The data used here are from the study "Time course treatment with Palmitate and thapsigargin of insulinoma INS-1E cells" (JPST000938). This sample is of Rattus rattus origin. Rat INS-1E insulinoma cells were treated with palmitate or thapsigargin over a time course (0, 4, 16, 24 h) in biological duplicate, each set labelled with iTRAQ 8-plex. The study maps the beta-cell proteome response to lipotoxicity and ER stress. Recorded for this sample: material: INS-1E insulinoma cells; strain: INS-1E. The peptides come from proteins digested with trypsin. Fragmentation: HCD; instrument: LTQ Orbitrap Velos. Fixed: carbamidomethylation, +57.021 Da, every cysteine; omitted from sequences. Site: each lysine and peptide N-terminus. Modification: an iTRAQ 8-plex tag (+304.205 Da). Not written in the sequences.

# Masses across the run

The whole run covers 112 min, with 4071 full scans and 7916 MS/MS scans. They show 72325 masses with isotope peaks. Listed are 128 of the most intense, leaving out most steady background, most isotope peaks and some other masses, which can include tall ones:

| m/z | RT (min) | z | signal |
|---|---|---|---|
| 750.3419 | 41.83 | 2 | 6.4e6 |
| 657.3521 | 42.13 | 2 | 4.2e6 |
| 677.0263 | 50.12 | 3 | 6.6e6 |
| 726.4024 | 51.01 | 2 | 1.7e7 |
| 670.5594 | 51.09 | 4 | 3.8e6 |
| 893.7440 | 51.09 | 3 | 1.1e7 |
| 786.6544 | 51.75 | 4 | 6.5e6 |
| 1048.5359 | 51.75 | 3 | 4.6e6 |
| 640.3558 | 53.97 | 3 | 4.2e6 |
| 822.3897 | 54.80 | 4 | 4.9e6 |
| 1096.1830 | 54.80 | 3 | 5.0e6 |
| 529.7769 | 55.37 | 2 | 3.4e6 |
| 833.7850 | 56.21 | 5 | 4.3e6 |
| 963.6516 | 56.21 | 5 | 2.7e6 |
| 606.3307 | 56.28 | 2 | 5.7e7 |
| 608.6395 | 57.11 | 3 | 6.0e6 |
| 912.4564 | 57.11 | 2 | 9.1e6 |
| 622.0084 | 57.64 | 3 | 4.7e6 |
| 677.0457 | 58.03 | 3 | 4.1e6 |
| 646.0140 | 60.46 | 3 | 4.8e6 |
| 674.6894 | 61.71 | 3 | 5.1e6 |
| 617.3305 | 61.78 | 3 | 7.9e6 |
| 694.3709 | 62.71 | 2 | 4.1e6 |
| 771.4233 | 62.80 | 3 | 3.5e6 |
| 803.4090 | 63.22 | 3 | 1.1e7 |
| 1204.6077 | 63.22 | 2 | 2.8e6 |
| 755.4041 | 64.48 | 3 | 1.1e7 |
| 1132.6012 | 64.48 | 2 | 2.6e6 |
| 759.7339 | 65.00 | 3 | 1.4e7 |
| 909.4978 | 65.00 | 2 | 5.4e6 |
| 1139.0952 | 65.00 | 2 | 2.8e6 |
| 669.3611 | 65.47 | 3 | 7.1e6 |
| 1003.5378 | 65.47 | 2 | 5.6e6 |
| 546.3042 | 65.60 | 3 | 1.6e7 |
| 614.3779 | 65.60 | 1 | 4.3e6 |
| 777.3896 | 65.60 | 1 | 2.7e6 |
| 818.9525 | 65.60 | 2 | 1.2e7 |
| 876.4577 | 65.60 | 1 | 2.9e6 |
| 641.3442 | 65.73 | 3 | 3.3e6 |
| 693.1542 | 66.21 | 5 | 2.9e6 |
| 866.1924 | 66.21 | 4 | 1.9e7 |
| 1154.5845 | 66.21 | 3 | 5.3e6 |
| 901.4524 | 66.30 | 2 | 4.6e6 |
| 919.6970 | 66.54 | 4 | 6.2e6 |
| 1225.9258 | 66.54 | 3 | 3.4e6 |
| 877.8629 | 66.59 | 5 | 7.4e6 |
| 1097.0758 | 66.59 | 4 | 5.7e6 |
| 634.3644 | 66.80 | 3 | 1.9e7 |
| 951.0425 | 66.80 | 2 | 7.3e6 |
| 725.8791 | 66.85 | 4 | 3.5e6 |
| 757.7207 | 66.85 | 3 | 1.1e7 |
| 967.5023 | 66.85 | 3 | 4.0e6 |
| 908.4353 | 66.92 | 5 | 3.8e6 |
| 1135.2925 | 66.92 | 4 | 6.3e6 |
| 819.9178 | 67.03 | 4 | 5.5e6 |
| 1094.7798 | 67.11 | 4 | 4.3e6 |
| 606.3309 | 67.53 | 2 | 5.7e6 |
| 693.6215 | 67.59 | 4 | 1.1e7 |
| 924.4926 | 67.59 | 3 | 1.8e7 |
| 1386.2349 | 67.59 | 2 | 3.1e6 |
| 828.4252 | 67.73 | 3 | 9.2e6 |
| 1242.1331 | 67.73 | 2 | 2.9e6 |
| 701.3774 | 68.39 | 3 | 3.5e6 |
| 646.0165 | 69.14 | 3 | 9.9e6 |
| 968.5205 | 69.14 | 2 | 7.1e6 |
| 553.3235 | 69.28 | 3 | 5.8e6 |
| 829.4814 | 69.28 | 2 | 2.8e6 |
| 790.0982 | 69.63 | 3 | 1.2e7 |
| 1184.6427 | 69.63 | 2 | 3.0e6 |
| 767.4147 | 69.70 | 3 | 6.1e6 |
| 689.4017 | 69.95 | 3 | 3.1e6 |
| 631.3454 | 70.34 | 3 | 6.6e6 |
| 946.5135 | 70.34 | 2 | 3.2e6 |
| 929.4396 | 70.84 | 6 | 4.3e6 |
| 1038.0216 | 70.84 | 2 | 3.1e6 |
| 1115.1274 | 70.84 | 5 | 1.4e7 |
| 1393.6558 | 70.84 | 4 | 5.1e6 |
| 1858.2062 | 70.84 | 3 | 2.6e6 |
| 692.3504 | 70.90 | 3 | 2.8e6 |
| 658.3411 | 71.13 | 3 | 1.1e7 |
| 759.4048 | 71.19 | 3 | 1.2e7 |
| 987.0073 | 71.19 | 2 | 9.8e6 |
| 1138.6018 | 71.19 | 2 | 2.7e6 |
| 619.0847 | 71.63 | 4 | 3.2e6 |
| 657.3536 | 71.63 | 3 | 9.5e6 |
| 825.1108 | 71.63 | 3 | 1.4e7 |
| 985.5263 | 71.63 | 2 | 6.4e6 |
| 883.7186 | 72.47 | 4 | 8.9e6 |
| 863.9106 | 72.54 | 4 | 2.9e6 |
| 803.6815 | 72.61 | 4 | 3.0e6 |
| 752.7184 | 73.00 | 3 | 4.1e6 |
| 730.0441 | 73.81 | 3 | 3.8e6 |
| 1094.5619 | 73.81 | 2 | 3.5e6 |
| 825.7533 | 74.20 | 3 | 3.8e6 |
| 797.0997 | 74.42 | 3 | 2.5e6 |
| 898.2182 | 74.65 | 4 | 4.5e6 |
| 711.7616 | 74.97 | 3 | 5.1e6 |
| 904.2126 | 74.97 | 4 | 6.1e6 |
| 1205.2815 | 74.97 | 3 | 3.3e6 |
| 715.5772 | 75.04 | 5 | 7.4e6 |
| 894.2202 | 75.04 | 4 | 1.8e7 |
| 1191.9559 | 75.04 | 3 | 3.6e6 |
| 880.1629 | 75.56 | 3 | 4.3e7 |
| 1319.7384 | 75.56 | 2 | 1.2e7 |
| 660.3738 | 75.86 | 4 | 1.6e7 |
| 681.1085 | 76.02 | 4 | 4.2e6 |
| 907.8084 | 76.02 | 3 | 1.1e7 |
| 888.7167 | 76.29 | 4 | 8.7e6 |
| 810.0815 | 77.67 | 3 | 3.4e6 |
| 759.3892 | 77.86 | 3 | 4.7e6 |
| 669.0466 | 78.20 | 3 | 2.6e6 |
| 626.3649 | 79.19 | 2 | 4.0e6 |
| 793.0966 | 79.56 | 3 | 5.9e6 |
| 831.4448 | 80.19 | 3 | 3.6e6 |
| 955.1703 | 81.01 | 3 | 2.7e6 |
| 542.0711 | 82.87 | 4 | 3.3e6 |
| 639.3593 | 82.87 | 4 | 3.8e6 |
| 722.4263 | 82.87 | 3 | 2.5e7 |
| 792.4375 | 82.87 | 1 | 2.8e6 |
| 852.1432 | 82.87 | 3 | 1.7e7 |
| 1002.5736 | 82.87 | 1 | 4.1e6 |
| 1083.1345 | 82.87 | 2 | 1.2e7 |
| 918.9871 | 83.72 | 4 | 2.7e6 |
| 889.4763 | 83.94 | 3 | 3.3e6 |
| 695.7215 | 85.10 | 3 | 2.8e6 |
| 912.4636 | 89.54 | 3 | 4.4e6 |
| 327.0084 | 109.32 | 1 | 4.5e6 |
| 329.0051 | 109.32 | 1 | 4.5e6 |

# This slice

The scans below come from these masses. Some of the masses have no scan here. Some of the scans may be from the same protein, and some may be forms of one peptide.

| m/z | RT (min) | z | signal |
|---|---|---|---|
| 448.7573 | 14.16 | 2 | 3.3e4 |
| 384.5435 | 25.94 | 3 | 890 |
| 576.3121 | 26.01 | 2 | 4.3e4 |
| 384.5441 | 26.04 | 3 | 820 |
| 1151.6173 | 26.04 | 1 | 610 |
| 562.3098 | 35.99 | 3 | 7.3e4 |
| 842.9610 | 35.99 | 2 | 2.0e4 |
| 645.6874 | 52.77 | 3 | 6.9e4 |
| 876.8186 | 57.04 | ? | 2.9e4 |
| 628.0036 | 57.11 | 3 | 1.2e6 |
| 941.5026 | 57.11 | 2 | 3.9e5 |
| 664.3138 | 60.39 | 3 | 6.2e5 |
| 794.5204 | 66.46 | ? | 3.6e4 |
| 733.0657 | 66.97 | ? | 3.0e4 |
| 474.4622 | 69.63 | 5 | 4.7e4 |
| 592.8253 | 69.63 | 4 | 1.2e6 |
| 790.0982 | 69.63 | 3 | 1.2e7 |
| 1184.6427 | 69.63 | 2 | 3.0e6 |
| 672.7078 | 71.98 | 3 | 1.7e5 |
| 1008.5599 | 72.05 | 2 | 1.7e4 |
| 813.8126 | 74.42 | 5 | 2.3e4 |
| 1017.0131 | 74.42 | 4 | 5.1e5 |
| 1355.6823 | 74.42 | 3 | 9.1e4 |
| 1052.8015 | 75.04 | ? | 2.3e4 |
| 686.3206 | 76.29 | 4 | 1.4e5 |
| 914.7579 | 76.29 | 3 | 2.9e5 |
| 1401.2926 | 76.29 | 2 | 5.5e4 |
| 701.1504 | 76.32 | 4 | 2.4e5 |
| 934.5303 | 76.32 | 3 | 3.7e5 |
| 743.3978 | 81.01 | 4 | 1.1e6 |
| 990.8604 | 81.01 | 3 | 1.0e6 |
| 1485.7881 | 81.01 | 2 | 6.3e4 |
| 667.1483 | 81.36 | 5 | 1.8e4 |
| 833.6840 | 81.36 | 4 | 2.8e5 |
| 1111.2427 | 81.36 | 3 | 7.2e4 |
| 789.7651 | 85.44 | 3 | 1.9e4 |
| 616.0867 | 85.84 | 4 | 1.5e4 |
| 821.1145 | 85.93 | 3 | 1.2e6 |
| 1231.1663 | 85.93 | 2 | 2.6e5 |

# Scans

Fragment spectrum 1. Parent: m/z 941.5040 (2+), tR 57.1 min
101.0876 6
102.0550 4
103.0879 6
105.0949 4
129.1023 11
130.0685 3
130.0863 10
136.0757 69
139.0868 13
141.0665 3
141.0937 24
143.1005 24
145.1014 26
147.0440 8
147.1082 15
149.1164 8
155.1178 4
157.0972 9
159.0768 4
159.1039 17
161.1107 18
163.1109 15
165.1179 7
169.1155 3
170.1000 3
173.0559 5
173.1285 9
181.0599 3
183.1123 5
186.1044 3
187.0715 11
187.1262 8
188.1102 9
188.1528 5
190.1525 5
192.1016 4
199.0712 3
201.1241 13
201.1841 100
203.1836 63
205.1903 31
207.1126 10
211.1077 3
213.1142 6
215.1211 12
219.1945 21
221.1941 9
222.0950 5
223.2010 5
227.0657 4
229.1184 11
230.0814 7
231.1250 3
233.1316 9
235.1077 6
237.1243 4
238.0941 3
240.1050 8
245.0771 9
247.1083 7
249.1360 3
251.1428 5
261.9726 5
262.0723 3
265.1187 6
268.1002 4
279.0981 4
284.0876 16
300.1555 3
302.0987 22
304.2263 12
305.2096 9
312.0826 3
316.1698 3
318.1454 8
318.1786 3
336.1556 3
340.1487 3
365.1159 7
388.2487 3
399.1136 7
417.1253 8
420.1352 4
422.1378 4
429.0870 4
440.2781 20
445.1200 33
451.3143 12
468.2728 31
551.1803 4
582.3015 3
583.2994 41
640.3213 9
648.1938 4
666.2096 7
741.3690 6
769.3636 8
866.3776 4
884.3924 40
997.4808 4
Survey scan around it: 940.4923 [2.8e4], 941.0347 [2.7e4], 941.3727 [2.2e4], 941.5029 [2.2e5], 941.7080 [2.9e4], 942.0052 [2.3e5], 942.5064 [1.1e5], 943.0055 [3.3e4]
What each peak is: 451.31 [y(1)], 468.27 [b(1)], 583.30 [b(2)], 640.32 [b(3)], 769.36 [b(4)], 884.39 [b(5)], 997.48 [b(6)], 866.38 [b(5)-H2O], 440.28 [a(1)], 741.37 [a(4)], 284.09 [DGE-H2O internal], 300.16 [DLA internal], 302.10 [DGE internal], 318.15 [AYT-H2O internal], 336.16 [AYT internal], 417.13 [DGED internal], 102.06 [immonium E], 136.08 [immonium Y], 305.21 [tag ion]
Peptide candidates: {"YDGEDLAYTVK": "99%"}
Protein: Fibronectin type III domain containing 3a (Fndc3a, A0A8I6AXU9, Rattus norvegicus)

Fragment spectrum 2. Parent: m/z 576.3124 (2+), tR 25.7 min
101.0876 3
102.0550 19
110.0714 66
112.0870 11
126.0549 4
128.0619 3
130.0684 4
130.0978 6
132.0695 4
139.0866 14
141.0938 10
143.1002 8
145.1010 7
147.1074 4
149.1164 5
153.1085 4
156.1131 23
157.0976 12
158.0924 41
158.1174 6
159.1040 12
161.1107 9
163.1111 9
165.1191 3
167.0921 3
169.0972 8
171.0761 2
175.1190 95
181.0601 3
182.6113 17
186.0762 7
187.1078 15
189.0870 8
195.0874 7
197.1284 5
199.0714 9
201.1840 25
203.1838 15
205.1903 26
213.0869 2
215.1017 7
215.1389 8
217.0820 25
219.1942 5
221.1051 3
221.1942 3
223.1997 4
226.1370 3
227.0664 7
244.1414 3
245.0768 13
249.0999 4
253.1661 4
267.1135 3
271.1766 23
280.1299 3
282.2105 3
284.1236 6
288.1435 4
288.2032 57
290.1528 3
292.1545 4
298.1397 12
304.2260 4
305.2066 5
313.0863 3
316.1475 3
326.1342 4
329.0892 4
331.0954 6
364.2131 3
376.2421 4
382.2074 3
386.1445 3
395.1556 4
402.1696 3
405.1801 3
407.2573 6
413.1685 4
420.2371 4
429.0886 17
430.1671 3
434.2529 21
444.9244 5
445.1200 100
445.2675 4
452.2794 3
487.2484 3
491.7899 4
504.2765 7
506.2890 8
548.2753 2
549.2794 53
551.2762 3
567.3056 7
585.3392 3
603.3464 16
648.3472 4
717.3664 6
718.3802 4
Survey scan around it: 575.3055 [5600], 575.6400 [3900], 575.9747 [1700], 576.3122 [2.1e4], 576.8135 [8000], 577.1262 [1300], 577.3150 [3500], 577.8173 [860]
What each peak is: 175.12 [y(1)], 288.20 [y(2)], 504.28 [y(4)], 603.35 [y(5)], 718.38 [y(6)], 434.25 [b(1)], 549.28 [b(2)], 648.35 [b(3)], 158.09 [y(1)-NH3], 271.18 [y(2)-NH3], 487.25 [y(4)-NH3], 585.34 [y(5)-H2O], 717.37 [b(4)-H2O], 567.31 [precursor-H2O++], 298.14 [VSE-H2O internal], 316.15 [VSE internal], 102.06 [immonium E], 112.09 [immonium R-NH3]
Peptide candidates: {"EDVSELR": "99%"}
Protein: Mediator of RNA polymerase II transcription subunit 28 (Med28, P68943, Rattus norvegicus)

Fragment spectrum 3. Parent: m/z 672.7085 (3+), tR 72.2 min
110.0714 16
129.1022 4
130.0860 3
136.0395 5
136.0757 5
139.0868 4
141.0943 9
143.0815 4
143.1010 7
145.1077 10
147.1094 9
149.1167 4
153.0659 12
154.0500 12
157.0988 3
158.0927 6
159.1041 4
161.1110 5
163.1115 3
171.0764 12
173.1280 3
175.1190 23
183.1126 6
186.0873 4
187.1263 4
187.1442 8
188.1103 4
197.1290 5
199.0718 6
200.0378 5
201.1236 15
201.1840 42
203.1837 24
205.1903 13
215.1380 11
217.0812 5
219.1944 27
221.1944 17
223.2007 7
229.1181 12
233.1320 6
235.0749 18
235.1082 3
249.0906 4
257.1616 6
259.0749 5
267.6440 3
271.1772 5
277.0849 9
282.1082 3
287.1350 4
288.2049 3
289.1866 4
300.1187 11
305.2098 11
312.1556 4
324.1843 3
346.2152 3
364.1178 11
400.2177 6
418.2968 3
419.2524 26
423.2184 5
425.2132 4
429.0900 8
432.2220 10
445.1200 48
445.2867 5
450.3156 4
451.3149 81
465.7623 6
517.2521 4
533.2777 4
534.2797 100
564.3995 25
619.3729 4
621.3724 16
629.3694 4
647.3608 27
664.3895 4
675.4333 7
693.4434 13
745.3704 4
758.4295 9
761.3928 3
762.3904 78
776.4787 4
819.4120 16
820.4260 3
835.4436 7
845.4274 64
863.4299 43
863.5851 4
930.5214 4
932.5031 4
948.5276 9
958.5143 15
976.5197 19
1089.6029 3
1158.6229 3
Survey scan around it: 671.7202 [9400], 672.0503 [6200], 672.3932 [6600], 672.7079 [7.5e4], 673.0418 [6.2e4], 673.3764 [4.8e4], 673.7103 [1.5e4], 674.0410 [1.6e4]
What each peak is: 451.31 [y(1)], 564.40 [y(2)], 693.44 [y(3)], 419.25 [b(1)], 534.28 [b(2)], 647.36 [b(3)], 762.39 [b(4)], 863.43 [b(5)], 976.52 [b(6)], 1089.60 [b(7)], 675.43 [y(3)-H2O], 776.48 [y(4)-CH4SO], 517.25 [b(2)-NH3], 745.37 [b(4)-NH3], 845.43 [b(5)-H2O], 958.51 [b(6)-H2O], 1158.62 [b(8)-H2O], 619.37 [a(3)], 835.44 [a(5)], 948.53 [a(6)], 173.13 [LS-CO internal], 183.11 [LS-H2O internal], 187.14 [TL-CO internal], 197.13 [TL-H2O internal], 199.07 [DT-H2O internal], 201.12 [LS internal], 215.14 [TL internal], 217.08 [DT internal], 229.12 [DL internal], 235.07 [SM[Oxidation] internal], 249.09 [M[Oxidation]E-CO internal], 259.07 [M[Oxidation]E-H2O internal], 277.08 [M[Oxidation]E internal], 364.12 [SM[Oxidation]E internal], 305.21 [tag ion]
Peptide candidates: {"NDLDTLLSM[Oxidation]EIK": "99%"}
Protein: Engulfment and cell motility 1 (Elmo1, G8CYZ7, Rattus norvegicus)

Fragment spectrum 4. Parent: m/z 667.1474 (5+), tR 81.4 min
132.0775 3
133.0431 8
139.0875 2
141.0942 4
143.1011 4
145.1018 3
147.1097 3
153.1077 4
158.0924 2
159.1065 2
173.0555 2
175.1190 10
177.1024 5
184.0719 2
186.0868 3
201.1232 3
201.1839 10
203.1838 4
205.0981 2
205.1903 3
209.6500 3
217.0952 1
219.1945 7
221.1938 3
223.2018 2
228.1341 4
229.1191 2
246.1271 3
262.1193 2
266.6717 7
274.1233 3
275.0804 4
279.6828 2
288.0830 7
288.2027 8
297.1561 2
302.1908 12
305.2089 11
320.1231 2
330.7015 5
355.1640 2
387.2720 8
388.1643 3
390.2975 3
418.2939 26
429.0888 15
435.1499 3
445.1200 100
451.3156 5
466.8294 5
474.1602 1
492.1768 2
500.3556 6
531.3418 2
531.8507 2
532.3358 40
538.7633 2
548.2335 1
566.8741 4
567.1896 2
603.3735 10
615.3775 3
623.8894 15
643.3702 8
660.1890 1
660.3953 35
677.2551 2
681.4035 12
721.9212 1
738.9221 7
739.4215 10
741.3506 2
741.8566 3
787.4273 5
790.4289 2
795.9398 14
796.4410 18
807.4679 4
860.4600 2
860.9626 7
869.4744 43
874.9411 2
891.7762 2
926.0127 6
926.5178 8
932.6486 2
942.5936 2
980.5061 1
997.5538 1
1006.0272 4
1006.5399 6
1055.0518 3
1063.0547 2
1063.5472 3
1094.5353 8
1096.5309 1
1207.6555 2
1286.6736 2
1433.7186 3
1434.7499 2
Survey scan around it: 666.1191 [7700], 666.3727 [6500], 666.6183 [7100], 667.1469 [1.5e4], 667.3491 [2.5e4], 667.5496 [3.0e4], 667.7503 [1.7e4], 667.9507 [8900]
What each peak is: 175.12 [y(1)], 288.20 [y(2)], 387.27 [y(3)], 500.36 [y(4)], 932.65 [y(5)], 466.83 [y(5)++], 531.34 [y(6)++], 566.87 [y(7)++], 623.89 [y(8)++], 681.40 [y(9)++], 738.92 [y(10)++], 795.94 [y(11)++], 869.47 [y(12)++], 926.01 [y(13)++], 1006.03 [y(14)++], 1063.05 [y(15)++], 418.29 [b(1)], 532.34 [b(2)], 603.37 [b(3)], 660.40 [b(4)], 807.47 [b(5)], 1094.54 [b(8)], 158.09 [y(1)-NH3], 615.38 [y(8)-NH3++], 787.43 [y(11)-NH3++], 860.46 [y(12)-H2O++], 860.96 [y(12)-NH3++], 643.37 [b(4)-NH3], 790.43 [b(5)-NH3], 390.30 [a(1)], 173.06 [GD internal], 177.10 [GF-CO internal], 186.09 [NA internal], 201.12 [DL-CO internal], 205.10 [GF internal], 228.13 [LN internal], 229.12 [DL internal], 246.13 [CI-CO internal], 262.12 [FN internal], 274.12 [CI internal], 275.08 [NC internal], 288.08 [GDD internal], 320.12 [FGD internal], 388.16 [LNC internal], 435.15 [FGDD internal], 492.18 [FNDD internal], 133.04 [immonium C(cam)], 305.21 [tag ion], 531.85 [y(6)++ iso1], 739.42 [y(10)++ iso1], 796.44 [y(11)++ iso1], 926.52 [y(13)++ iso1], 1006.54 [y(14)++ iso1], 1063.55 [y(15)++ iso1]
Peptide candidates: {"INAGFGDDLNCIFNDDNAEKLVLR": "99%"}
Protein: DNA-directed RNA polymerase subunit (Polr2a, D4A5A6, Rattus norvegicus)

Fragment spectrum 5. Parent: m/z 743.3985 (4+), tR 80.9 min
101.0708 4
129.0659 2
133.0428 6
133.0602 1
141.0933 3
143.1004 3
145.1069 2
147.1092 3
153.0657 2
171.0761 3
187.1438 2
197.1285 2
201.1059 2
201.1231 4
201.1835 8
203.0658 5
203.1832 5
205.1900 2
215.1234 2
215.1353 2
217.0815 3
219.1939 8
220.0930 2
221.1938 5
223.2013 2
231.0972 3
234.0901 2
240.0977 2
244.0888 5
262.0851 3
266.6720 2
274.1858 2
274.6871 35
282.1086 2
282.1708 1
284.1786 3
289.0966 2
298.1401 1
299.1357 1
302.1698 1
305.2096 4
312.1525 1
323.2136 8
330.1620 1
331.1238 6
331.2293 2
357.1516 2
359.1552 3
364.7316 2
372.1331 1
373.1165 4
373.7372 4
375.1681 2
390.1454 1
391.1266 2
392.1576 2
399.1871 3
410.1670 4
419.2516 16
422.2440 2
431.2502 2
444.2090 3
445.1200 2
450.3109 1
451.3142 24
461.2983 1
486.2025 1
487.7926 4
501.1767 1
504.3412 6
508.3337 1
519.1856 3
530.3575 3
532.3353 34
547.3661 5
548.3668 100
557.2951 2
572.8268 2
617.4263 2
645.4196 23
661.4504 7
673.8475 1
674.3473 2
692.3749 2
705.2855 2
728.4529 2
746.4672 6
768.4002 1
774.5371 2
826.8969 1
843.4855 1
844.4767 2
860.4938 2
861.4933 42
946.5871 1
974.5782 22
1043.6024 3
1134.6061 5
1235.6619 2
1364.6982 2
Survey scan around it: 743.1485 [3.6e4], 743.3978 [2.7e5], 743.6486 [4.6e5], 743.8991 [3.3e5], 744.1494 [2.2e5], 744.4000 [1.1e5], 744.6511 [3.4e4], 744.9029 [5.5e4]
What each peak is: 451.31 [y(1)], 548.37 [y(2)], 274.69 [y(2)++], 661.45 [y(3)], 331.23 [y(3)++], 774.54 [y(4)], 419.25 [b(1)], 532.34 [b(2)], 645.42 [b(3)], 746.47 [b(4)], 861.49 [b(5)], 974.58 [b(6)], 1134.61 [b(7)], 1235.66 [b(8)], 1364.70 [b(9)], 530.36 [y(2)-H2O], 728.45 [b(4)-H2O], 843.49 [b(5)-H2O], 504.34 [a(2)], 617.43 [a(3)], 946.59 [a(6)], 187.14 [IT-CO internal], 197.13 [IT-H2O internal], 201.12 [LS internal], 203.07 [SD internal], 215.14 [IT internal], 217.08 [TD internal], 231.10 [TE internal], 234.09 [CT-CO internal], 244.09 [DQ internal], 262.09 [CT internal], 289.10 [QC internal], 302.17 [TLS internal], 312.15 [ITD-H2O internal], 330.16 [ITD internal], 331.12 [SDQ internal], 357.15 [ICT-H2O internal], 359.16 [TEQ internal], 372.13 [QCT-H2O internal], 373.12 [CTE-H2O internal], 375.17 [ICT internal], 390.15 [QCT internal], 391.13 [CTE internal], 444.21 [LSDQ internal], 519.19 [CTEQ internal], 101.07 [immonium Q], 133.04 [immonium C(cam)], 305.21 [tag ion]
Peptide candidates: {"NLITDICTEQCTLSDQLLPK": "99%"}
Protein: Nck-associated protein 1 (Nckap1, P55161, Rattus norvegicus)

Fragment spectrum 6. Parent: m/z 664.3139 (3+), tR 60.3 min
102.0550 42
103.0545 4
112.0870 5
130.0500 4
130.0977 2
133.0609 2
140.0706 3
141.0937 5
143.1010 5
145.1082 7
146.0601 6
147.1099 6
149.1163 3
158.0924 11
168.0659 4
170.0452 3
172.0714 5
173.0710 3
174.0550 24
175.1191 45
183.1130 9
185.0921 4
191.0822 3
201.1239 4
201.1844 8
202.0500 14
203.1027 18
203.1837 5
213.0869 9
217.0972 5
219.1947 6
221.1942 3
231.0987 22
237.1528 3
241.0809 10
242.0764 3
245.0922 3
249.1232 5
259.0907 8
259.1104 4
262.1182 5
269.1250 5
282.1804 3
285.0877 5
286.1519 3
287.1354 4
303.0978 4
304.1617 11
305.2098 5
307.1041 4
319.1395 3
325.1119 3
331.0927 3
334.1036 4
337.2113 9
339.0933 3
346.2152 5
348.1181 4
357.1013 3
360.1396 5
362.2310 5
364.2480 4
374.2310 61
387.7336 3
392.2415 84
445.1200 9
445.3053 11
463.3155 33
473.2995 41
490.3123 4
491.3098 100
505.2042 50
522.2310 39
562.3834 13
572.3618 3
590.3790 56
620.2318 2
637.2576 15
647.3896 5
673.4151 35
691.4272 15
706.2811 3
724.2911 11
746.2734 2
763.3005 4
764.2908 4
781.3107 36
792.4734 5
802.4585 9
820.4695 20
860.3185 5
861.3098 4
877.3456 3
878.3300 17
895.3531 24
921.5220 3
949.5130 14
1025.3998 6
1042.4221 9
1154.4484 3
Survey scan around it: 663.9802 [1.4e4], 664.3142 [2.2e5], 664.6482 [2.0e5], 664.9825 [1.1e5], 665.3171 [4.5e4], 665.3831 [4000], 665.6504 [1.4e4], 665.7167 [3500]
What each peak is: -
Peptide candidates: unassigned

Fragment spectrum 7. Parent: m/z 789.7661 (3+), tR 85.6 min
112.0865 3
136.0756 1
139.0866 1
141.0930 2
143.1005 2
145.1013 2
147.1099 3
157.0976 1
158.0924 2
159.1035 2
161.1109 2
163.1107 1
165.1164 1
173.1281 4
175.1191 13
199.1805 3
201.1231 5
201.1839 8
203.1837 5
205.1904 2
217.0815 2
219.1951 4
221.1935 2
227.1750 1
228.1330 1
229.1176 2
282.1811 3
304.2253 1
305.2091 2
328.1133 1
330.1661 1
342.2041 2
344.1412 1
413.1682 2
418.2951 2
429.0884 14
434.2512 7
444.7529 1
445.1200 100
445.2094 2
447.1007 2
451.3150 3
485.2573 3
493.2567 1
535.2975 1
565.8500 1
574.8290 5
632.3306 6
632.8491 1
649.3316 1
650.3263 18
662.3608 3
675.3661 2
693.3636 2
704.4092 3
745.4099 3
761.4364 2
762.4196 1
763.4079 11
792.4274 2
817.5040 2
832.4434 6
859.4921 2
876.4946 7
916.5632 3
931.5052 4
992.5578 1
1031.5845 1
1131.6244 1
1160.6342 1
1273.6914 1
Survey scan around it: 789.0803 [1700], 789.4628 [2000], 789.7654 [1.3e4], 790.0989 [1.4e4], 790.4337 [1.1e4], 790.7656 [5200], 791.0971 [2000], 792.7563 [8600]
What each peak is: 175.12 [y(1)], 649.33 [y(5)], 762.42 [y(6)], 574.83 [y(10)++], 632.33 [y(11)++], 859.49 [y(15)++], 434.25 [b(1)], 535.30 [b(2)], 650.33 [b(3)], 763.41 [b(4)], 876.49 [b(5)], 158.09 [y(1)-NH3], 485.26 [y(4)-NH3], 832.44 [y(7)-NH3], 931.51 [y(8)-NH3], 1131.62 [y(10)-NH3], 745.41 [b(4)-H2O], 330.17 [TDL internal], 342.20 [DLL internal], 344.14 [LDD internal], 112.09 [immonium R-NH3], 305.21 [tag ion]
Peptide candidates: {"ETDLLLDDSLVSLFGNRR": "99%"}
Protein: Peroxiredoxin-5, mitochondrial (Prdx5, Q9R063, Rattus norvegicus)

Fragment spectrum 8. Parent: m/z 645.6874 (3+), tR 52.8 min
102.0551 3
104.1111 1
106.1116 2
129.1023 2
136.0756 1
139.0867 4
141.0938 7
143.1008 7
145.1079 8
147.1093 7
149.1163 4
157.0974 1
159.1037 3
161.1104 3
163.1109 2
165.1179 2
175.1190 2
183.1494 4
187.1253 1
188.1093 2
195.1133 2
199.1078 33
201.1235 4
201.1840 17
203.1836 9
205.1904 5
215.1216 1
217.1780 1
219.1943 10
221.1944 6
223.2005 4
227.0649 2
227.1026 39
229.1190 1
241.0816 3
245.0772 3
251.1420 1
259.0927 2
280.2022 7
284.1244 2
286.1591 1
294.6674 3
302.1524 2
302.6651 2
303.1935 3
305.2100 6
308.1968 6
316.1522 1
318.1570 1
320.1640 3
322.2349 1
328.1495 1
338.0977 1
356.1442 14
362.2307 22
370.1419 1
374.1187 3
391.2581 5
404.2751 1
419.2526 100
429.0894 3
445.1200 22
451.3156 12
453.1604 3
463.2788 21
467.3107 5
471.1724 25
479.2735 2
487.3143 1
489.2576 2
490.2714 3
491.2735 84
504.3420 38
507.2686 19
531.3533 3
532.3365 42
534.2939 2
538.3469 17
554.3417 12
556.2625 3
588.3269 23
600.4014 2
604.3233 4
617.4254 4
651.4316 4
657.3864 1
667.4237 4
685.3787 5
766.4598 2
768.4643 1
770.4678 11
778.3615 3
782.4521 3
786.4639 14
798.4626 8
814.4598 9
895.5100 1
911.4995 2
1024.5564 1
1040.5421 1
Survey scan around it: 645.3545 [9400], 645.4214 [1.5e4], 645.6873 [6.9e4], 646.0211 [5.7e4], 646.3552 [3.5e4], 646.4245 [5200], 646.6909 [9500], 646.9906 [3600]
What each peak is: 451.32 [y(1)], 538.35 [y(2)], 651.43 [y(3)], 766.46 [y(4)], 362.23 [b(1)], 491.27 [b(2)], 588.33 [b(3)], 685.38 [b(4)], 798.46 [b(5)], 1040.54 [b(7)], 463.28 [a(2)], 657.39 [a(4)], 770.47 [a(5)], 308.20 [PPL internal], 316.15 [DLS internal], 374.12 [EED internal], 102.06 [immonium E], 305.21 [tag ion]
Peptide candidates: {"GEPPLP[Oxidation]EEDLSK": "50%"}
Protein: Eukaryotic translation initiation factor 3 subunit H (Eif3h, Q6P9U8, Rattus norvegicus), if the peptide is right

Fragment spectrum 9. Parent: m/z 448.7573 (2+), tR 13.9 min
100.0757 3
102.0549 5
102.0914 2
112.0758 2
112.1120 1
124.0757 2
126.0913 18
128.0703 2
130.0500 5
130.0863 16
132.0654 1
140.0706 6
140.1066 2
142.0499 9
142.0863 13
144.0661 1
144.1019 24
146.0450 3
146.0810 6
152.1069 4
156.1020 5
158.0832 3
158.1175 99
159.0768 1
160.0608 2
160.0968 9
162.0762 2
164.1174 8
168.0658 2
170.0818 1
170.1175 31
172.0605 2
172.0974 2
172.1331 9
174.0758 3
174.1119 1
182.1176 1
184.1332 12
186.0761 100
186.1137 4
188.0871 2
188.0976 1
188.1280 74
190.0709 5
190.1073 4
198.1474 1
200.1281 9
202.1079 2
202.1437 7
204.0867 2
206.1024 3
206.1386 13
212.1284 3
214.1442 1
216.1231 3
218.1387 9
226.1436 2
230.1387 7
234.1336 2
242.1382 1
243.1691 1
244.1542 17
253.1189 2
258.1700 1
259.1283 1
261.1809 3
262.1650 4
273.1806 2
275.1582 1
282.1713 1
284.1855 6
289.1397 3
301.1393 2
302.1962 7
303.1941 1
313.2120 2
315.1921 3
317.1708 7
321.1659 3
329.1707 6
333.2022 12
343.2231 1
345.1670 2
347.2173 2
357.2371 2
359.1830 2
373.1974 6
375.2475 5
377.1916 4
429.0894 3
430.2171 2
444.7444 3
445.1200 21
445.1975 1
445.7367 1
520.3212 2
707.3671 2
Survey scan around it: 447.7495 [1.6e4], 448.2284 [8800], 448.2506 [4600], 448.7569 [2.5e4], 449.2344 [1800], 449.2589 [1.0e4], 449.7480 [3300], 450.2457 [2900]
What each peak is: -
Peptide candidates: no confident match

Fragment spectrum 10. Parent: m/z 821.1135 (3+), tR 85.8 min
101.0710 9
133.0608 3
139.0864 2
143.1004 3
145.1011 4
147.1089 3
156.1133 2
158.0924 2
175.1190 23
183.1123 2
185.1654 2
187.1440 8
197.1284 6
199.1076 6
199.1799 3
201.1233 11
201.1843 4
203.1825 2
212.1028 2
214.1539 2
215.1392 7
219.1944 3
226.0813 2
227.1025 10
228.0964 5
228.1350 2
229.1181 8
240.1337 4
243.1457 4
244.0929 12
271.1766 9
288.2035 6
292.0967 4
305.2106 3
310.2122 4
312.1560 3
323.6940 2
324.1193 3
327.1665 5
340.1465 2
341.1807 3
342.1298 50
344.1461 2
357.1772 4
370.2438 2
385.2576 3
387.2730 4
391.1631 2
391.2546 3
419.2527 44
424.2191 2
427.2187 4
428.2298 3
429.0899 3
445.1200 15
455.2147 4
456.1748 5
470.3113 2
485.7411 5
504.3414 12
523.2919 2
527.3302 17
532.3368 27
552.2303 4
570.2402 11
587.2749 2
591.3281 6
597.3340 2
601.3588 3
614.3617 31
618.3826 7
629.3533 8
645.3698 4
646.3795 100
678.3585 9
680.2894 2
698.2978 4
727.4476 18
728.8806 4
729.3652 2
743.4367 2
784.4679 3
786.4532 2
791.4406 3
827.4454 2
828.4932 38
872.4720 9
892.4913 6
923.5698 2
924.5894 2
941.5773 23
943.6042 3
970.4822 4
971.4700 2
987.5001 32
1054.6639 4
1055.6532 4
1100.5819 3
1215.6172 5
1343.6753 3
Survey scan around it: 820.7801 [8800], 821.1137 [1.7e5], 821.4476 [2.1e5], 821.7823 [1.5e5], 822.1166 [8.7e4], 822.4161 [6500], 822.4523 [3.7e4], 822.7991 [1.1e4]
What each peak is: 175.12 [y(1)], 288.20 [y(2)], 387.27 [y(3)], 591.33 [y(5)], 678.36 [y(6)], 791.44 [y(7)], 892.49 [y(8)], 419.25 [b(1)], 532.34 [b(2)], 646.38 [b(3)], 743.44 [b(4)], 872.47 [b(5)], 987.50 [b(6)], 1100.58 [b(7)], 1215.62 [b(8)], 1343.68 [b(9)], 158.09 [y(1)-NH3], 271.18 [y(2)-NH3], 370.24 [y(3)-NH3], 470.31 [y(4)-CH4SO], 527.33 [y(5)-CH4SO], 614.36 [y(6)-CH4SO], 727.45 [y(7)-CH4SO], 828.49 [y(8)-CH4SO], 941.58 [y(9)-CH4SO], 1054.66 [y(10)-CH4SO], 629.35 [b(3)-NH3], 970.48 [b(6)-NH3], 391.25 [a(1)], 504.34 [a(2)], 618.38 [a(3)], 183.11 [IS-H2O internal], 187.14 [IT-CO internal], 197.13 [IT-H2O internal], 199.11 [PE-CO internal], 201.12 [IS internal], 212.10 [NP internal], 215.14 [IT internal], 227.10 [PE internal], 228.14 [LN internal], 229.12 [DI internal], 244.09 [DQ internal], 292.10 [SGM[Oxidation] internal], 324.12 [PED-H2O internal], 342.13 [PED internal], 344.15 [DID internal], 357.18 [IDQ internal], 391.16 [SGM[Oxidation]V internal], 455.21 [PEDI internal], 456.17 [NPED internal], 570.24 [PEDID internal], 698.30 [PEDIDQ internal], 101.07 [immonium Q], 305.21 [tag ion], 971.47 [b(6)-NH3 iso1], 1055.65 [y(10)-CH4SO iso1]
Peptide candidates: {"NLNPEDIDQLITISGM[Oxidation]VIR": "99%"}
Protein: DNA replication licensing factor MCM4 (Mcm4, A6JSR9, Rattus norvegicus)

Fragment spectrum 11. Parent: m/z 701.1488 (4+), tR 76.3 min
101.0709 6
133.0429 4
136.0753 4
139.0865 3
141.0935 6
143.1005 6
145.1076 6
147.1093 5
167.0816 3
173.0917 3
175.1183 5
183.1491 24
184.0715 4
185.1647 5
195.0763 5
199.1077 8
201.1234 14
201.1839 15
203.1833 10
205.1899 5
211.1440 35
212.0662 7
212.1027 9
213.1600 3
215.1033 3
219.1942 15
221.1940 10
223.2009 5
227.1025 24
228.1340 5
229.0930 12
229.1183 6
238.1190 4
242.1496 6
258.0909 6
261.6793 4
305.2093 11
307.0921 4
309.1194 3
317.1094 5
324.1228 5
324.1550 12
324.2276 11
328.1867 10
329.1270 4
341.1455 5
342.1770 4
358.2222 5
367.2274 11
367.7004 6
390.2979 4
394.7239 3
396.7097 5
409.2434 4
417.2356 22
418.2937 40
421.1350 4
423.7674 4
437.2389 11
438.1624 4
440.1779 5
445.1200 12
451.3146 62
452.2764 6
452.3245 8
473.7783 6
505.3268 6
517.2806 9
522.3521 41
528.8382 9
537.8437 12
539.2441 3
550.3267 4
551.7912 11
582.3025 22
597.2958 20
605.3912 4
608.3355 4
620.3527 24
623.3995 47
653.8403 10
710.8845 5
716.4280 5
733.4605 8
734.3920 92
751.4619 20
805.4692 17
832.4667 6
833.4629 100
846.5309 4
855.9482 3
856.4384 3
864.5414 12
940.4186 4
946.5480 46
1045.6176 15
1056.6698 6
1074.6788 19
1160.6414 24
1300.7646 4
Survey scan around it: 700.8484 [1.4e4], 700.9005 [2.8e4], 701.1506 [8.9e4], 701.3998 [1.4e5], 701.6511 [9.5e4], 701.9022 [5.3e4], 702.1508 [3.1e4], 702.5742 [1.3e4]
What each peak is: 451.31 [y(1)], 522.35 [y(2)], 261.68 [y(2)++], 623.40 [y(3)], 751.46 [y(4)], 864.54 [y(5)], 1074.68 [y(7)], 537.84 [y(7)++], 1300.76 [y(9)], 418.29 [b(1)], 505.33 [b(2)], 620.35 [b(3)], 734.39 [b(4)], 833.46 [b(5)], 946.55 [b(6)], 1045.62 [b(7)], 1160.64 [b(8)], 605.39 [y(3)-H2O], 367.23 [y(4)-H2O++], 846.53 [y(5)-H2O], 423.77 [y(5)-H2O++], 1056.67 [y(7)-H2O], 528.84 [y(7)-H2O++], 390.30 [a(1)], 805.47 [a(5)], 173.09 [TA internal], 183.15 [PL-CO internal], 185.16 [VL-CO internal], 199.11 [PE-CO internal], 201.12 [DI-CO internal], 211.14 [PL internal], 212.10 [NP internal], 213.16 [VL internal], 215.10 [VD internal], 227.10 [PE internal], 228.13 [IN internal], 229.09 [NN internal], 229.12 [DI internal], 242.15 [IQ internal], 317.11 [SDN internal], 324.16 [PEP internal], 324.23 [PLI internal], 328.19 [LVD internal], 341.15 [NPE internal], 342.18 [INN internal], 437.24 [PEPL internal], 550.33 [PEPLI internal], 101.07 [immonium Q], 305.21 [tag ion], 452.32 [y(1) iso1]
Peptide candidates: {"ISDNVLVDINNPEPLIQTAK": "99%"}
Protein: T-complex protein 1 subunit epsilon (Cct5, Q68FQ0, Rattus norvegicus)

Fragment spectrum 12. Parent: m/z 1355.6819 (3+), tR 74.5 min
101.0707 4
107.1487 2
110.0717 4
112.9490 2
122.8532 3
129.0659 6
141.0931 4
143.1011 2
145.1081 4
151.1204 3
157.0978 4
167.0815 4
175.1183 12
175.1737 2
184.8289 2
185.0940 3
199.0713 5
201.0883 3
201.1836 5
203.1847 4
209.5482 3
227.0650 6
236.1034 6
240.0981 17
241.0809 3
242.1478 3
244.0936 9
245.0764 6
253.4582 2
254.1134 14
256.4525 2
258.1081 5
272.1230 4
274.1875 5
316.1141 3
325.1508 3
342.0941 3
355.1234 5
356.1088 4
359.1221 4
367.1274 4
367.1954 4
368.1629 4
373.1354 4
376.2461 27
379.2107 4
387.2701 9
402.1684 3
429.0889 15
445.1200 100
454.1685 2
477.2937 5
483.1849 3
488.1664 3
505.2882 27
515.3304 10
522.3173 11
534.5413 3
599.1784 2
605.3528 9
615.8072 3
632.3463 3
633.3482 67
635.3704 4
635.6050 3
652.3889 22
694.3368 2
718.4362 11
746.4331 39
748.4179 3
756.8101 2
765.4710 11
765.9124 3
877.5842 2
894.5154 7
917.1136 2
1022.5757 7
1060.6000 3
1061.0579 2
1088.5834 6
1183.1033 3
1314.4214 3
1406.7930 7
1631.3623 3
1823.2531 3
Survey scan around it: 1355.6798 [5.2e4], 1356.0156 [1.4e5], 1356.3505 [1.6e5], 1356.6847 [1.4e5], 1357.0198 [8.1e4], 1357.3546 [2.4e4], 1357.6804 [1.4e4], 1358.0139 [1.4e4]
What each peak is: 175.12 [y(1)], 274.19 [y(2)], 387.27 [y(3)], 515.33 [y(4)], 652.39 [y(5)], 765.47 [y(6)], 894.52 [y(7)], 1022.58 [y(8)], 1406.79 [y(12)], 376.25 [b(1)], 505.29 [b(2)], 633.35 [b(3)], 746.43 [b(4)], 1088.58 [b(8)], 635.37 [y(5)-NH3], 477.29 [a(2)], 605.35 [a(3)], 718.44 [a(4)], 1060.60 [a(8)], 157.10 [PS-CO internal], 167.08 [PS-H2O internal], 185.09 [PS internal], 201.09 [EA internal], 227.07 [ED-H2O internal], 240.10 [EQ-H2O internal], 242.15 [QL internal], 244.09 [DQ internal], 245.08 [ED internal], 254.11 [PSS-H2O internal], 258.11 [EQ internal], 272.12 [PSS internal], 316.11 [DEA internal], 355.12 [QED-H2O internal], 359.12 [DQD internal], 373.14 [QED internal], 379.21 [LHQ internal], 488.17 [EDQD internal], 101.07 [immonium Q], 110.07 [immonium H]
Peptide candidates: {"AEQLPSSALQGSEQQEDQDEALPSSIQELHQLVR": "90%"}
Protein: Rab GTPase-binding effector protein 2 (Rabep2, Q62835, Rattus norvegicus)

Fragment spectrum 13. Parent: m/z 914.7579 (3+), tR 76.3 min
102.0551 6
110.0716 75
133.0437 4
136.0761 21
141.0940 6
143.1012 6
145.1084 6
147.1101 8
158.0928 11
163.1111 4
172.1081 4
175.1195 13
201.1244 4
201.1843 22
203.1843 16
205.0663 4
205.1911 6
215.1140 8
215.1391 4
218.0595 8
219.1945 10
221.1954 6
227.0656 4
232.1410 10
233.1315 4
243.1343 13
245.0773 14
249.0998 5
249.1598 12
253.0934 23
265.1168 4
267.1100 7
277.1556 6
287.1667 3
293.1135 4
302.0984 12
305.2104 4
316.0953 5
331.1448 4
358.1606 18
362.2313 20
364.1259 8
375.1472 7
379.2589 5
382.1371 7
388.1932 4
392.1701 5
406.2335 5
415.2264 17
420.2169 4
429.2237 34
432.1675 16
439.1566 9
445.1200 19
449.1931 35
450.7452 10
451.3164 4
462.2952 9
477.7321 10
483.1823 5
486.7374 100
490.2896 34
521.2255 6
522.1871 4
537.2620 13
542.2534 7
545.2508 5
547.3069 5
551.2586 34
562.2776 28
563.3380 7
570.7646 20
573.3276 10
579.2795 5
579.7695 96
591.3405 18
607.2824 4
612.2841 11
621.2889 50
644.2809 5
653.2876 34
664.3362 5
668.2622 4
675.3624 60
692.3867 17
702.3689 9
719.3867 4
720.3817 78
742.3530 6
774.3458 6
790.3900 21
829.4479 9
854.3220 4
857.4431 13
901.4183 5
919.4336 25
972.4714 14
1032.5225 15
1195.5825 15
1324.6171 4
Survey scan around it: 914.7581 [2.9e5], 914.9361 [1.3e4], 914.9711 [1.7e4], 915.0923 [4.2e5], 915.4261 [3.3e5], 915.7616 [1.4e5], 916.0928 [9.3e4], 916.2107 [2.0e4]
What each peak is: 175.12 [y(1)], 232.14 [y(2)], 392.17 [y(3)], 449.19 [y(4)], 562.28 [y(5)], 675.36 [y(6)], 790.39 [y(7)], 919.43 [y(8)], 1032.52 [y(9)], 1195.58 [y(10)], 1324.62 [y(11)], 362.23 [b(1)], 490.29 [b(2)], 591.34 [b(3)], 720.38 [b(4)], 857.44 [b(5)], 429.22 [b(5)++], 972.47 [b(6)], 486.74 [b(6)++], 551.26 [b(7)++], 579.77 [b(8)++], 653.29 [b(9)++], 774.35 [b(11)++], 158.09 [y(1)-NH3], 215.11 [y(2)-NH3], 375.15 [y(3)-NH3], 432.17 [y(4)-NH3], 545.25 [y(5)-NH3], 901.42 [y(8)-H2O], 573.33 [b(3)-H2O], 702.37 [b(4)-H2O], 420.22 [b(5)-H2O++], 477.73 [b(6)-H2O++], 542.25 [b(7)-H2O++], 570.76 [b(8)-H2O++], 644.28 [b(9)-H2O++], 462.30 [a(2)], 563.34 [a(3)], 692.39 [a(4)], 829.45 [a(5)], 205.07 [GM[Oxidation] internal], 215.14 [LE-CO internal], 218.06 [GC internal], 227.07 [DE-H2O internal], 243.13 [LE internal], 245.08 [DE internal], 249.10 [EH-H2O internal], 249.16 [YL-CO internal], 253.09 [HD internal], 265.12 [EY-CO internal], 267.11 [EH internal], 277.16 [YL internal], 293.11 [EY internal], 302.10 [DEG internal], 331.14 [IGC internal], 358.16 [LED internal], 364.13 [EHD-H2O internal], 382.14 [EHD internal], 439.16 [HDEG internal], 483.18 [TEHD internal], 521.23 [YLED internal], 102.06 [immonium E], 110.07 [immonium H], 133.04 [immonium C(cam)], 136.08 [immonium Y], 305.21 [tag ion]
Peptide candidates: {"GQTEHDEGM[Oxidation]LEYLEDIIGCGR": "99%"}
Protein: Structural maintenance of chromosomes protein (Smc4, A0A8I5ZMN6, Rattus norvegicus)

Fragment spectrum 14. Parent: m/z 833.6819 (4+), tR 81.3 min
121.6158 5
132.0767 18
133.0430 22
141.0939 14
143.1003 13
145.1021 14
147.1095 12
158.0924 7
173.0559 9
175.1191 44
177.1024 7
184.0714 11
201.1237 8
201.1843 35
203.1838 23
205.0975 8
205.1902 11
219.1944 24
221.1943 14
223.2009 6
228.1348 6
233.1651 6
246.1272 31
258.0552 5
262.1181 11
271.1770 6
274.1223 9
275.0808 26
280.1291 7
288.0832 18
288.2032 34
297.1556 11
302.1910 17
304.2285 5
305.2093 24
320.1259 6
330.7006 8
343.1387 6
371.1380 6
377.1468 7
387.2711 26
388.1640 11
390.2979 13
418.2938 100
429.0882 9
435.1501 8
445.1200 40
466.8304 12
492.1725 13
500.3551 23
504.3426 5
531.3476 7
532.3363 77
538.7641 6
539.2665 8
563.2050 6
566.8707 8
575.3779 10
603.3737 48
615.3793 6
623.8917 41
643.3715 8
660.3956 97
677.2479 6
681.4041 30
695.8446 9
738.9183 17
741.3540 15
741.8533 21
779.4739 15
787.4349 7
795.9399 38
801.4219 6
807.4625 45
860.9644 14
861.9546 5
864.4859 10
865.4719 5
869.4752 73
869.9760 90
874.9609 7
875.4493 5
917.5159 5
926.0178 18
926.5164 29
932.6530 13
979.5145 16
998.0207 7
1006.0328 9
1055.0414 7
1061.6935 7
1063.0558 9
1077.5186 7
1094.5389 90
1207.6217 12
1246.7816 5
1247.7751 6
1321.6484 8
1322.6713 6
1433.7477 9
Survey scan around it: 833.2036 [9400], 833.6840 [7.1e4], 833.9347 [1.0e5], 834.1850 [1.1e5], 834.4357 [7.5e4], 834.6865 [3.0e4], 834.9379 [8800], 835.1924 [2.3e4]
The same neutral mass as scan 4, at another charge and at about the same time. Shared peaks include scan 4's y(8)++, y(9)++, y(10)++, y(11)++, y(12)++, y(13)++, y(14)++ and y(15)++.
What each peak is: 175.12 [y(1)], 288.20 [y(2)], 387.27 [y(3)], 500.36 [y(4)], 932.65 [y(5)], 466.83 [y(5)++], 1061.69 [y(6)], 531.35 [y(6)++], 566.87 [y(7)++], 1246.78 [y(8)], 623.89 [y(8)++], 681.40 [y(9)++], 738.92 [y(10)++], 795.94 [y(11)++], 869.48 [y(12)++], 926.02 [y(13)++], 1006.03 [y(14)++], 1063.06 [y(15)++], 418.29 [b(1)], 532.34 [b(2)], 603.37 [b(3)], 660.40 [b(4)], 807.46 [b(5)], 864.49 [b(6)], 979.51 [b(7)], 1094.54 [b(8)], 1207.62 [b(9)], 158.09 [y(1)-NH3], 271.18 [y(2)-NH3], 615.38 [y(8)-NH3++], 787.43 [y(11)-NH3++], 860.96 [y(12)-NH3++], 643.37 [b(4)-NH3], 1077.52 [b(8)-NH3], 390.30 [a(1)], 504.34 [a(2)], 575.38 [a(3)], 779.47 [a(5)], 173.06 [GD internal], 177.10 [GF-CO internal], 205.10 [GF internal], 228.13 [LN internal], 246.13 [CI-CO internal], 262.12 [FN internal], 274.12 [CI internal], 275.08 [NC internal], 288.08 [GDD internal], 320.13 [FGD internal], 377.15 [FND internal], 388.16 [LNC internal], 435.15 [FGDD internal], 492.17 [FNDD internal], 133.04 [immonium C(cam)], 305.21 [tag ion], 869.98 [y(12)++ iso1], 926.52 [y(13)++ iso1], 1247.78 [y(8) iso1]
Peptide candidates: {"INAGFGDDLNCIFNDDNAEKLVLR": "99%"}
Protein: DNA-directed RNA polymerase subunit (Polr2a, D4A5A6, Rattus norvegicus)

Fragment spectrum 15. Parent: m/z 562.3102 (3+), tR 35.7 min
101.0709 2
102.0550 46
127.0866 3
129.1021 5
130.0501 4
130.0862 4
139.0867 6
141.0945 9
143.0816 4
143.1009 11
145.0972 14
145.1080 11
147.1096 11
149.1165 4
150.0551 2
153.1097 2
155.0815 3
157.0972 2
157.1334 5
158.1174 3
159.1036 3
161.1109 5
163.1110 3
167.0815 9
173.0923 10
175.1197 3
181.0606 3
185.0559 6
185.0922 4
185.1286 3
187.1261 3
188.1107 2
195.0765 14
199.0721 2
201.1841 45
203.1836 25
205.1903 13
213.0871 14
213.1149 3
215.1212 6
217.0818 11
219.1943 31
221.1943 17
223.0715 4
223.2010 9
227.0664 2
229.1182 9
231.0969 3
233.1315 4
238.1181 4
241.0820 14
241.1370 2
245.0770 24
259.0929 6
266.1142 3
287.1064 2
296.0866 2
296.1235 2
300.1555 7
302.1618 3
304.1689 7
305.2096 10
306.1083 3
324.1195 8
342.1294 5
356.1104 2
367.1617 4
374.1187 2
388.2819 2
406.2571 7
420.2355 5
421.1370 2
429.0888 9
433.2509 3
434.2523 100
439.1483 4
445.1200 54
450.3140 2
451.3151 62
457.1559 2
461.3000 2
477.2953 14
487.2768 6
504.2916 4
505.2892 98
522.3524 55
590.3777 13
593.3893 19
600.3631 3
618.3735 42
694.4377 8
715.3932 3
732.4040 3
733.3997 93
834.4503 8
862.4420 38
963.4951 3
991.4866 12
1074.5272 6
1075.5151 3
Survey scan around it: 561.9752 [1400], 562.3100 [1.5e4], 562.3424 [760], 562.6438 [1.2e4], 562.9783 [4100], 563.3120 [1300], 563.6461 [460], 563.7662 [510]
What each peak is: 451.32 [y(1)], 522.35 [y(2)], 593.39 [y(3)], 694.44 [y(4)], 434.25 [b(1)], 505.29 [b(2)], 618.37 [b(3)], 733.40 [b(4)], 862.44 [b(5)], 991.49 [b(6)], 487.28 [b(2)-H2O], 600.36 [b(3)-H2O], 715.39 [b(4)-H2O], 1074.53 [b(7)-H2O], 406.26 [a(1)], 477.30 [a(2)], 590.38 [a(3)], 834.45 [a(5)], 963.50 [a(6)], 143.08 [AA internal], 145.10 [TA-CO internal], 155.08 [TA-H2O internal], 157.13 [AL-CO internal], 173.09 [TA internal], 185.13 [AL internal], 213.09 [ET-H2O internal], 217.08 [DE-CO internal], 227.07 [DE-H2O internal], 229.12 [LD internal], 231.10 [ET internal], 241.08 [EE-H2O internal], 245.08 [DE internal], 259.09 [EE internal], 300.16 [ALD internal], 356.11 [DEE-H2O internal], 374.12 [DEE internal], 102.06 [immonium E], 305.21 [tag ion], 1075.52 [b(7)-H2O iso1]
Peptide candidates: {"EALDEETAAK": "99%"}
Protein: Rab GTPase-binding effector protein 2 (Rabep2, Q62835, Rattus norvegicus)

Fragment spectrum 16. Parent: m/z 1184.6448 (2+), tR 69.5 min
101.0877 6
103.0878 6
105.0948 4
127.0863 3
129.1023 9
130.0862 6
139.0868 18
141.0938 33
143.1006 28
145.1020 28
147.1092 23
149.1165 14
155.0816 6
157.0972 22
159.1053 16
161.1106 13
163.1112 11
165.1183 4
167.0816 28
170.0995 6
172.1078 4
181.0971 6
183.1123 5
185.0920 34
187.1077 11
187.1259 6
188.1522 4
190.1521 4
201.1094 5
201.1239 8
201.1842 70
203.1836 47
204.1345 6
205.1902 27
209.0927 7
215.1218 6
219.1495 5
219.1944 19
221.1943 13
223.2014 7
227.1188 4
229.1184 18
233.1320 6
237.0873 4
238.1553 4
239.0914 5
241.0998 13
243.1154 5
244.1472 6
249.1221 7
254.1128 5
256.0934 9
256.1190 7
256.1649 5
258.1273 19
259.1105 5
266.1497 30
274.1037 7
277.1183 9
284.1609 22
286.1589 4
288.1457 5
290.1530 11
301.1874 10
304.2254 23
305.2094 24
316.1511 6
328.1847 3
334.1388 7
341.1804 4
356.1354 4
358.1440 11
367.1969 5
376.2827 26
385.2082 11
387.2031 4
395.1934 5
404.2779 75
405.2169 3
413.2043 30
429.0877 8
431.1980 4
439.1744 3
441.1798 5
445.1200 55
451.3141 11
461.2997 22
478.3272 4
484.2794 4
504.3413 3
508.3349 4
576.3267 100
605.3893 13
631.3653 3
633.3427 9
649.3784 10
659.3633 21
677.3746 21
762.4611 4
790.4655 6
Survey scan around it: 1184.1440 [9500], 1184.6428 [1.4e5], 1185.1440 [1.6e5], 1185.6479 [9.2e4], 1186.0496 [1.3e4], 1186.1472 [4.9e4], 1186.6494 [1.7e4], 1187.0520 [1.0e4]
What each peak is: 451.31 [y(1)], 508.33 [y(2)], 605.39 [y(3)], 404.28 [b(1)], 461.30 [b(2)], 576.33 [b(3)], 677.37 [b(4)], 790.47 [b(5)], 659.36 [b(4)-H2O], 376.28 [a(1)], 649.38 [a(4)], 762.46 [a(5)], 256.09 [GDT-H2O internal], 266.15 [PSV-H2O internal], 274.10 [GDT internal], 284.16 [PSV internal], 316.15 [SVE internal], 328.18 [VEV internal], 334.14 [FEG internal], 413.20 [PSVE internal], 305.21 [tag ion]
Peptide candidates: {"VGDTIPSVEVFEGEPGK": "99%"}
Protein: Peroxiredoxin-5, mitochondrial (Prdx5, Q9R063, Rattus norvegicus)

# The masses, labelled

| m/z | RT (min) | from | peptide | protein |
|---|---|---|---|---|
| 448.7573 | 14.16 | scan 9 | unknown | - |
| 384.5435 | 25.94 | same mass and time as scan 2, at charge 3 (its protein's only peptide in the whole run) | EDVSELR | Med28 (rests on one peptide) |
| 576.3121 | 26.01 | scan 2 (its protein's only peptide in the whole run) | EDVSELR | Med28 (rests on one peptide) |
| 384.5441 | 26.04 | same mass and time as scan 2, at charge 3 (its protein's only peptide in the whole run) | EDVSELR | Med28 (rests on one peptide) |
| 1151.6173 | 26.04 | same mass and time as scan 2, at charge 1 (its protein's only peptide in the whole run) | EDVSELR | Med28 (rests on one peptide) |
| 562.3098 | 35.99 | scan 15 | EALDEETAAK | Rabep2 |
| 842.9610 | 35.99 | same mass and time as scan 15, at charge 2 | EALDEETAAK | Rabep2 |
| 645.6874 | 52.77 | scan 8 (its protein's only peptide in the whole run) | GEPPLP[Oxidation]EEDLSK (uncertain) | Eif3h, if the peptide is right (rests on one peptide) |
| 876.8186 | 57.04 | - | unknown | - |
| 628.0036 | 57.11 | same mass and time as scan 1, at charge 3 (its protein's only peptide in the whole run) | YDGEDLAYTVK | Fndc3a (rests on one peptide) |
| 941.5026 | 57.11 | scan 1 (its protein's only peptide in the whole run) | YDGEDLAYTVK | Fndc3a (rests on one peptide) |
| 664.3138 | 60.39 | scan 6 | unknown | - |
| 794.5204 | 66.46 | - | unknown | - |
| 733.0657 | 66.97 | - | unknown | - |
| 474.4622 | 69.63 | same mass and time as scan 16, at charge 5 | VGDTIPSVEVFEGEPGK | Prdx5 |
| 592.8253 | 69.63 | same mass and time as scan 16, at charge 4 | VGDTIPSVEVFEGEPGK | Prdx5 |
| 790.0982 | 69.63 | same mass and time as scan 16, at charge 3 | VGDTIPSVEVFEGEPGK | Prdx5 |
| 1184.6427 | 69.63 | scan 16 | VGDTIPSVEVFEGEPGK | Prdx5 |
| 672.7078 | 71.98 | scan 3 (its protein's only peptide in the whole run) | NDLDTLLSM[Oxidation]EIK | Elmo1 (rests on one peptide) |
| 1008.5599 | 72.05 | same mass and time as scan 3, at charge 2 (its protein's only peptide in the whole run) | NDLDTLLSM[Oxidation]EIK | Elmo1 (rests on one peptide) |
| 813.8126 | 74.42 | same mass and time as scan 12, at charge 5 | AEQLPSSALQGSEQQEDQDEALPSSIQELHQLVR | Rabep2 |
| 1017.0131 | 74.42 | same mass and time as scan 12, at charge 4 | AEQLPSSALQGSEQQEDQDEALPSSIQELHQLVR | Rabep2 |
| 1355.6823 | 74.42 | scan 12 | AEQLPSSALQGSEQQEDQDEALPSSIQELHQLVR | Rabep2 |
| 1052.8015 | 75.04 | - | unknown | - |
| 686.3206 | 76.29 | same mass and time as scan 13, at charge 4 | GQTEHDEGM[Oxidation]LEYLEDIIGCGR | Smc4 |
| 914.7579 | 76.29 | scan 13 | GQTEHDEGM[Oxidation]LEYLEDIIGCGR | Smc4 |
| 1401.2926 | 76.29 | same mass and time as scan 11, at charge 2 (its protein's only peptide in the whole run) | ISDNVLVDINNPEPLIQTAK | Cct5 (rests on one peptide) |
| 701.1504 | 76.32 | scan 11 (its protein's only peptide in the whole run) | ISDNVLVDINNPEPLIQTAK | Cct5 (rests on one peptide) |
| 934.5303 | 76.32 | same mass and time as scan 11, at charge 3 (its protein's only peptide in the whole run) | ISDNVLVDINNPEPLIQTAK | Cct5 (rests on one peptide) |
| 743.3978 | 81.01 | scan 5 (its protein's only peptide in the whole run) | NLITDICTEQCTLSDQLLPK | Nckap1 (rests on one peptide) |
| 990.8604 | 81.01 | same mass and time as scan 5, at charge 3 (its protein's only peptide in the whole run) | NLITDICTEQCTLSDQLLPK | Nckap1 (rests on one peptide) |
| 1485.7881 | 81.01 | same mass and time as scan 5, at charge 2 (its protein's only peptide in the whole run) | NLITDICTEQCTLSDQLLPK | Nckap1 (rests on one peptide) |
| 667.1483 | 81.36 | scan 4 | INAGFGDDLNCIFNDDNAEKLVLR | Polr2a |
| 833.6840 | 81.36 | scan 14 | INAGFGDDLNCIFNDDNAEKLVLR | Polr2a |
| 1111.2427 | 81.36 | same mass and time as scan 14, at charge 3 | INAGFGDDLNCIFNDDNAEKLVLR | Polr2a |
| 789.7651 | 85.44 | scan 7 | ETDLLLDDSLVSLFGNRR | Prdx5 |
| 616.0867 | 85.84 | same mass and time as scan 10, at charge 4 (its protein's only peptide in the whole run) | NLNPEDIDQLITISGM[Oxidation]VIR | Mcm4 (rests on one peptide) |
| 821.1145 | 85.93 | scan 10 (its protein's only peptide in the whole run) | NLNPEDIDQLITISGM[Oxidation]VIR | Mcm4 (rests on one peptide) |
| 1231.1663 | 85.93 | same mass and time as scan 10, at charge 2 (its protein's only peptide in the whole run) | NLNPEDIDQLITISGM[Oxidation]VIR | Mcm4 (rests on one peptide) |

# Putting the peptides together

- Scans 7 and 16: 2 peptides of Peroxiredoxin-5, mitochondrial (Prdx5, Q9R063, Rattus norvegicus). These scans cover residues 57-73 and 159-176 of its 213 residues.
- Scans 12 and 15: 2 peptides of Rab GTPase-binding effector protein 2 (Rabep2, Q62835, Rattus norvegicus). These scans cover residues 374-407 and 436-445 of its 554 residues.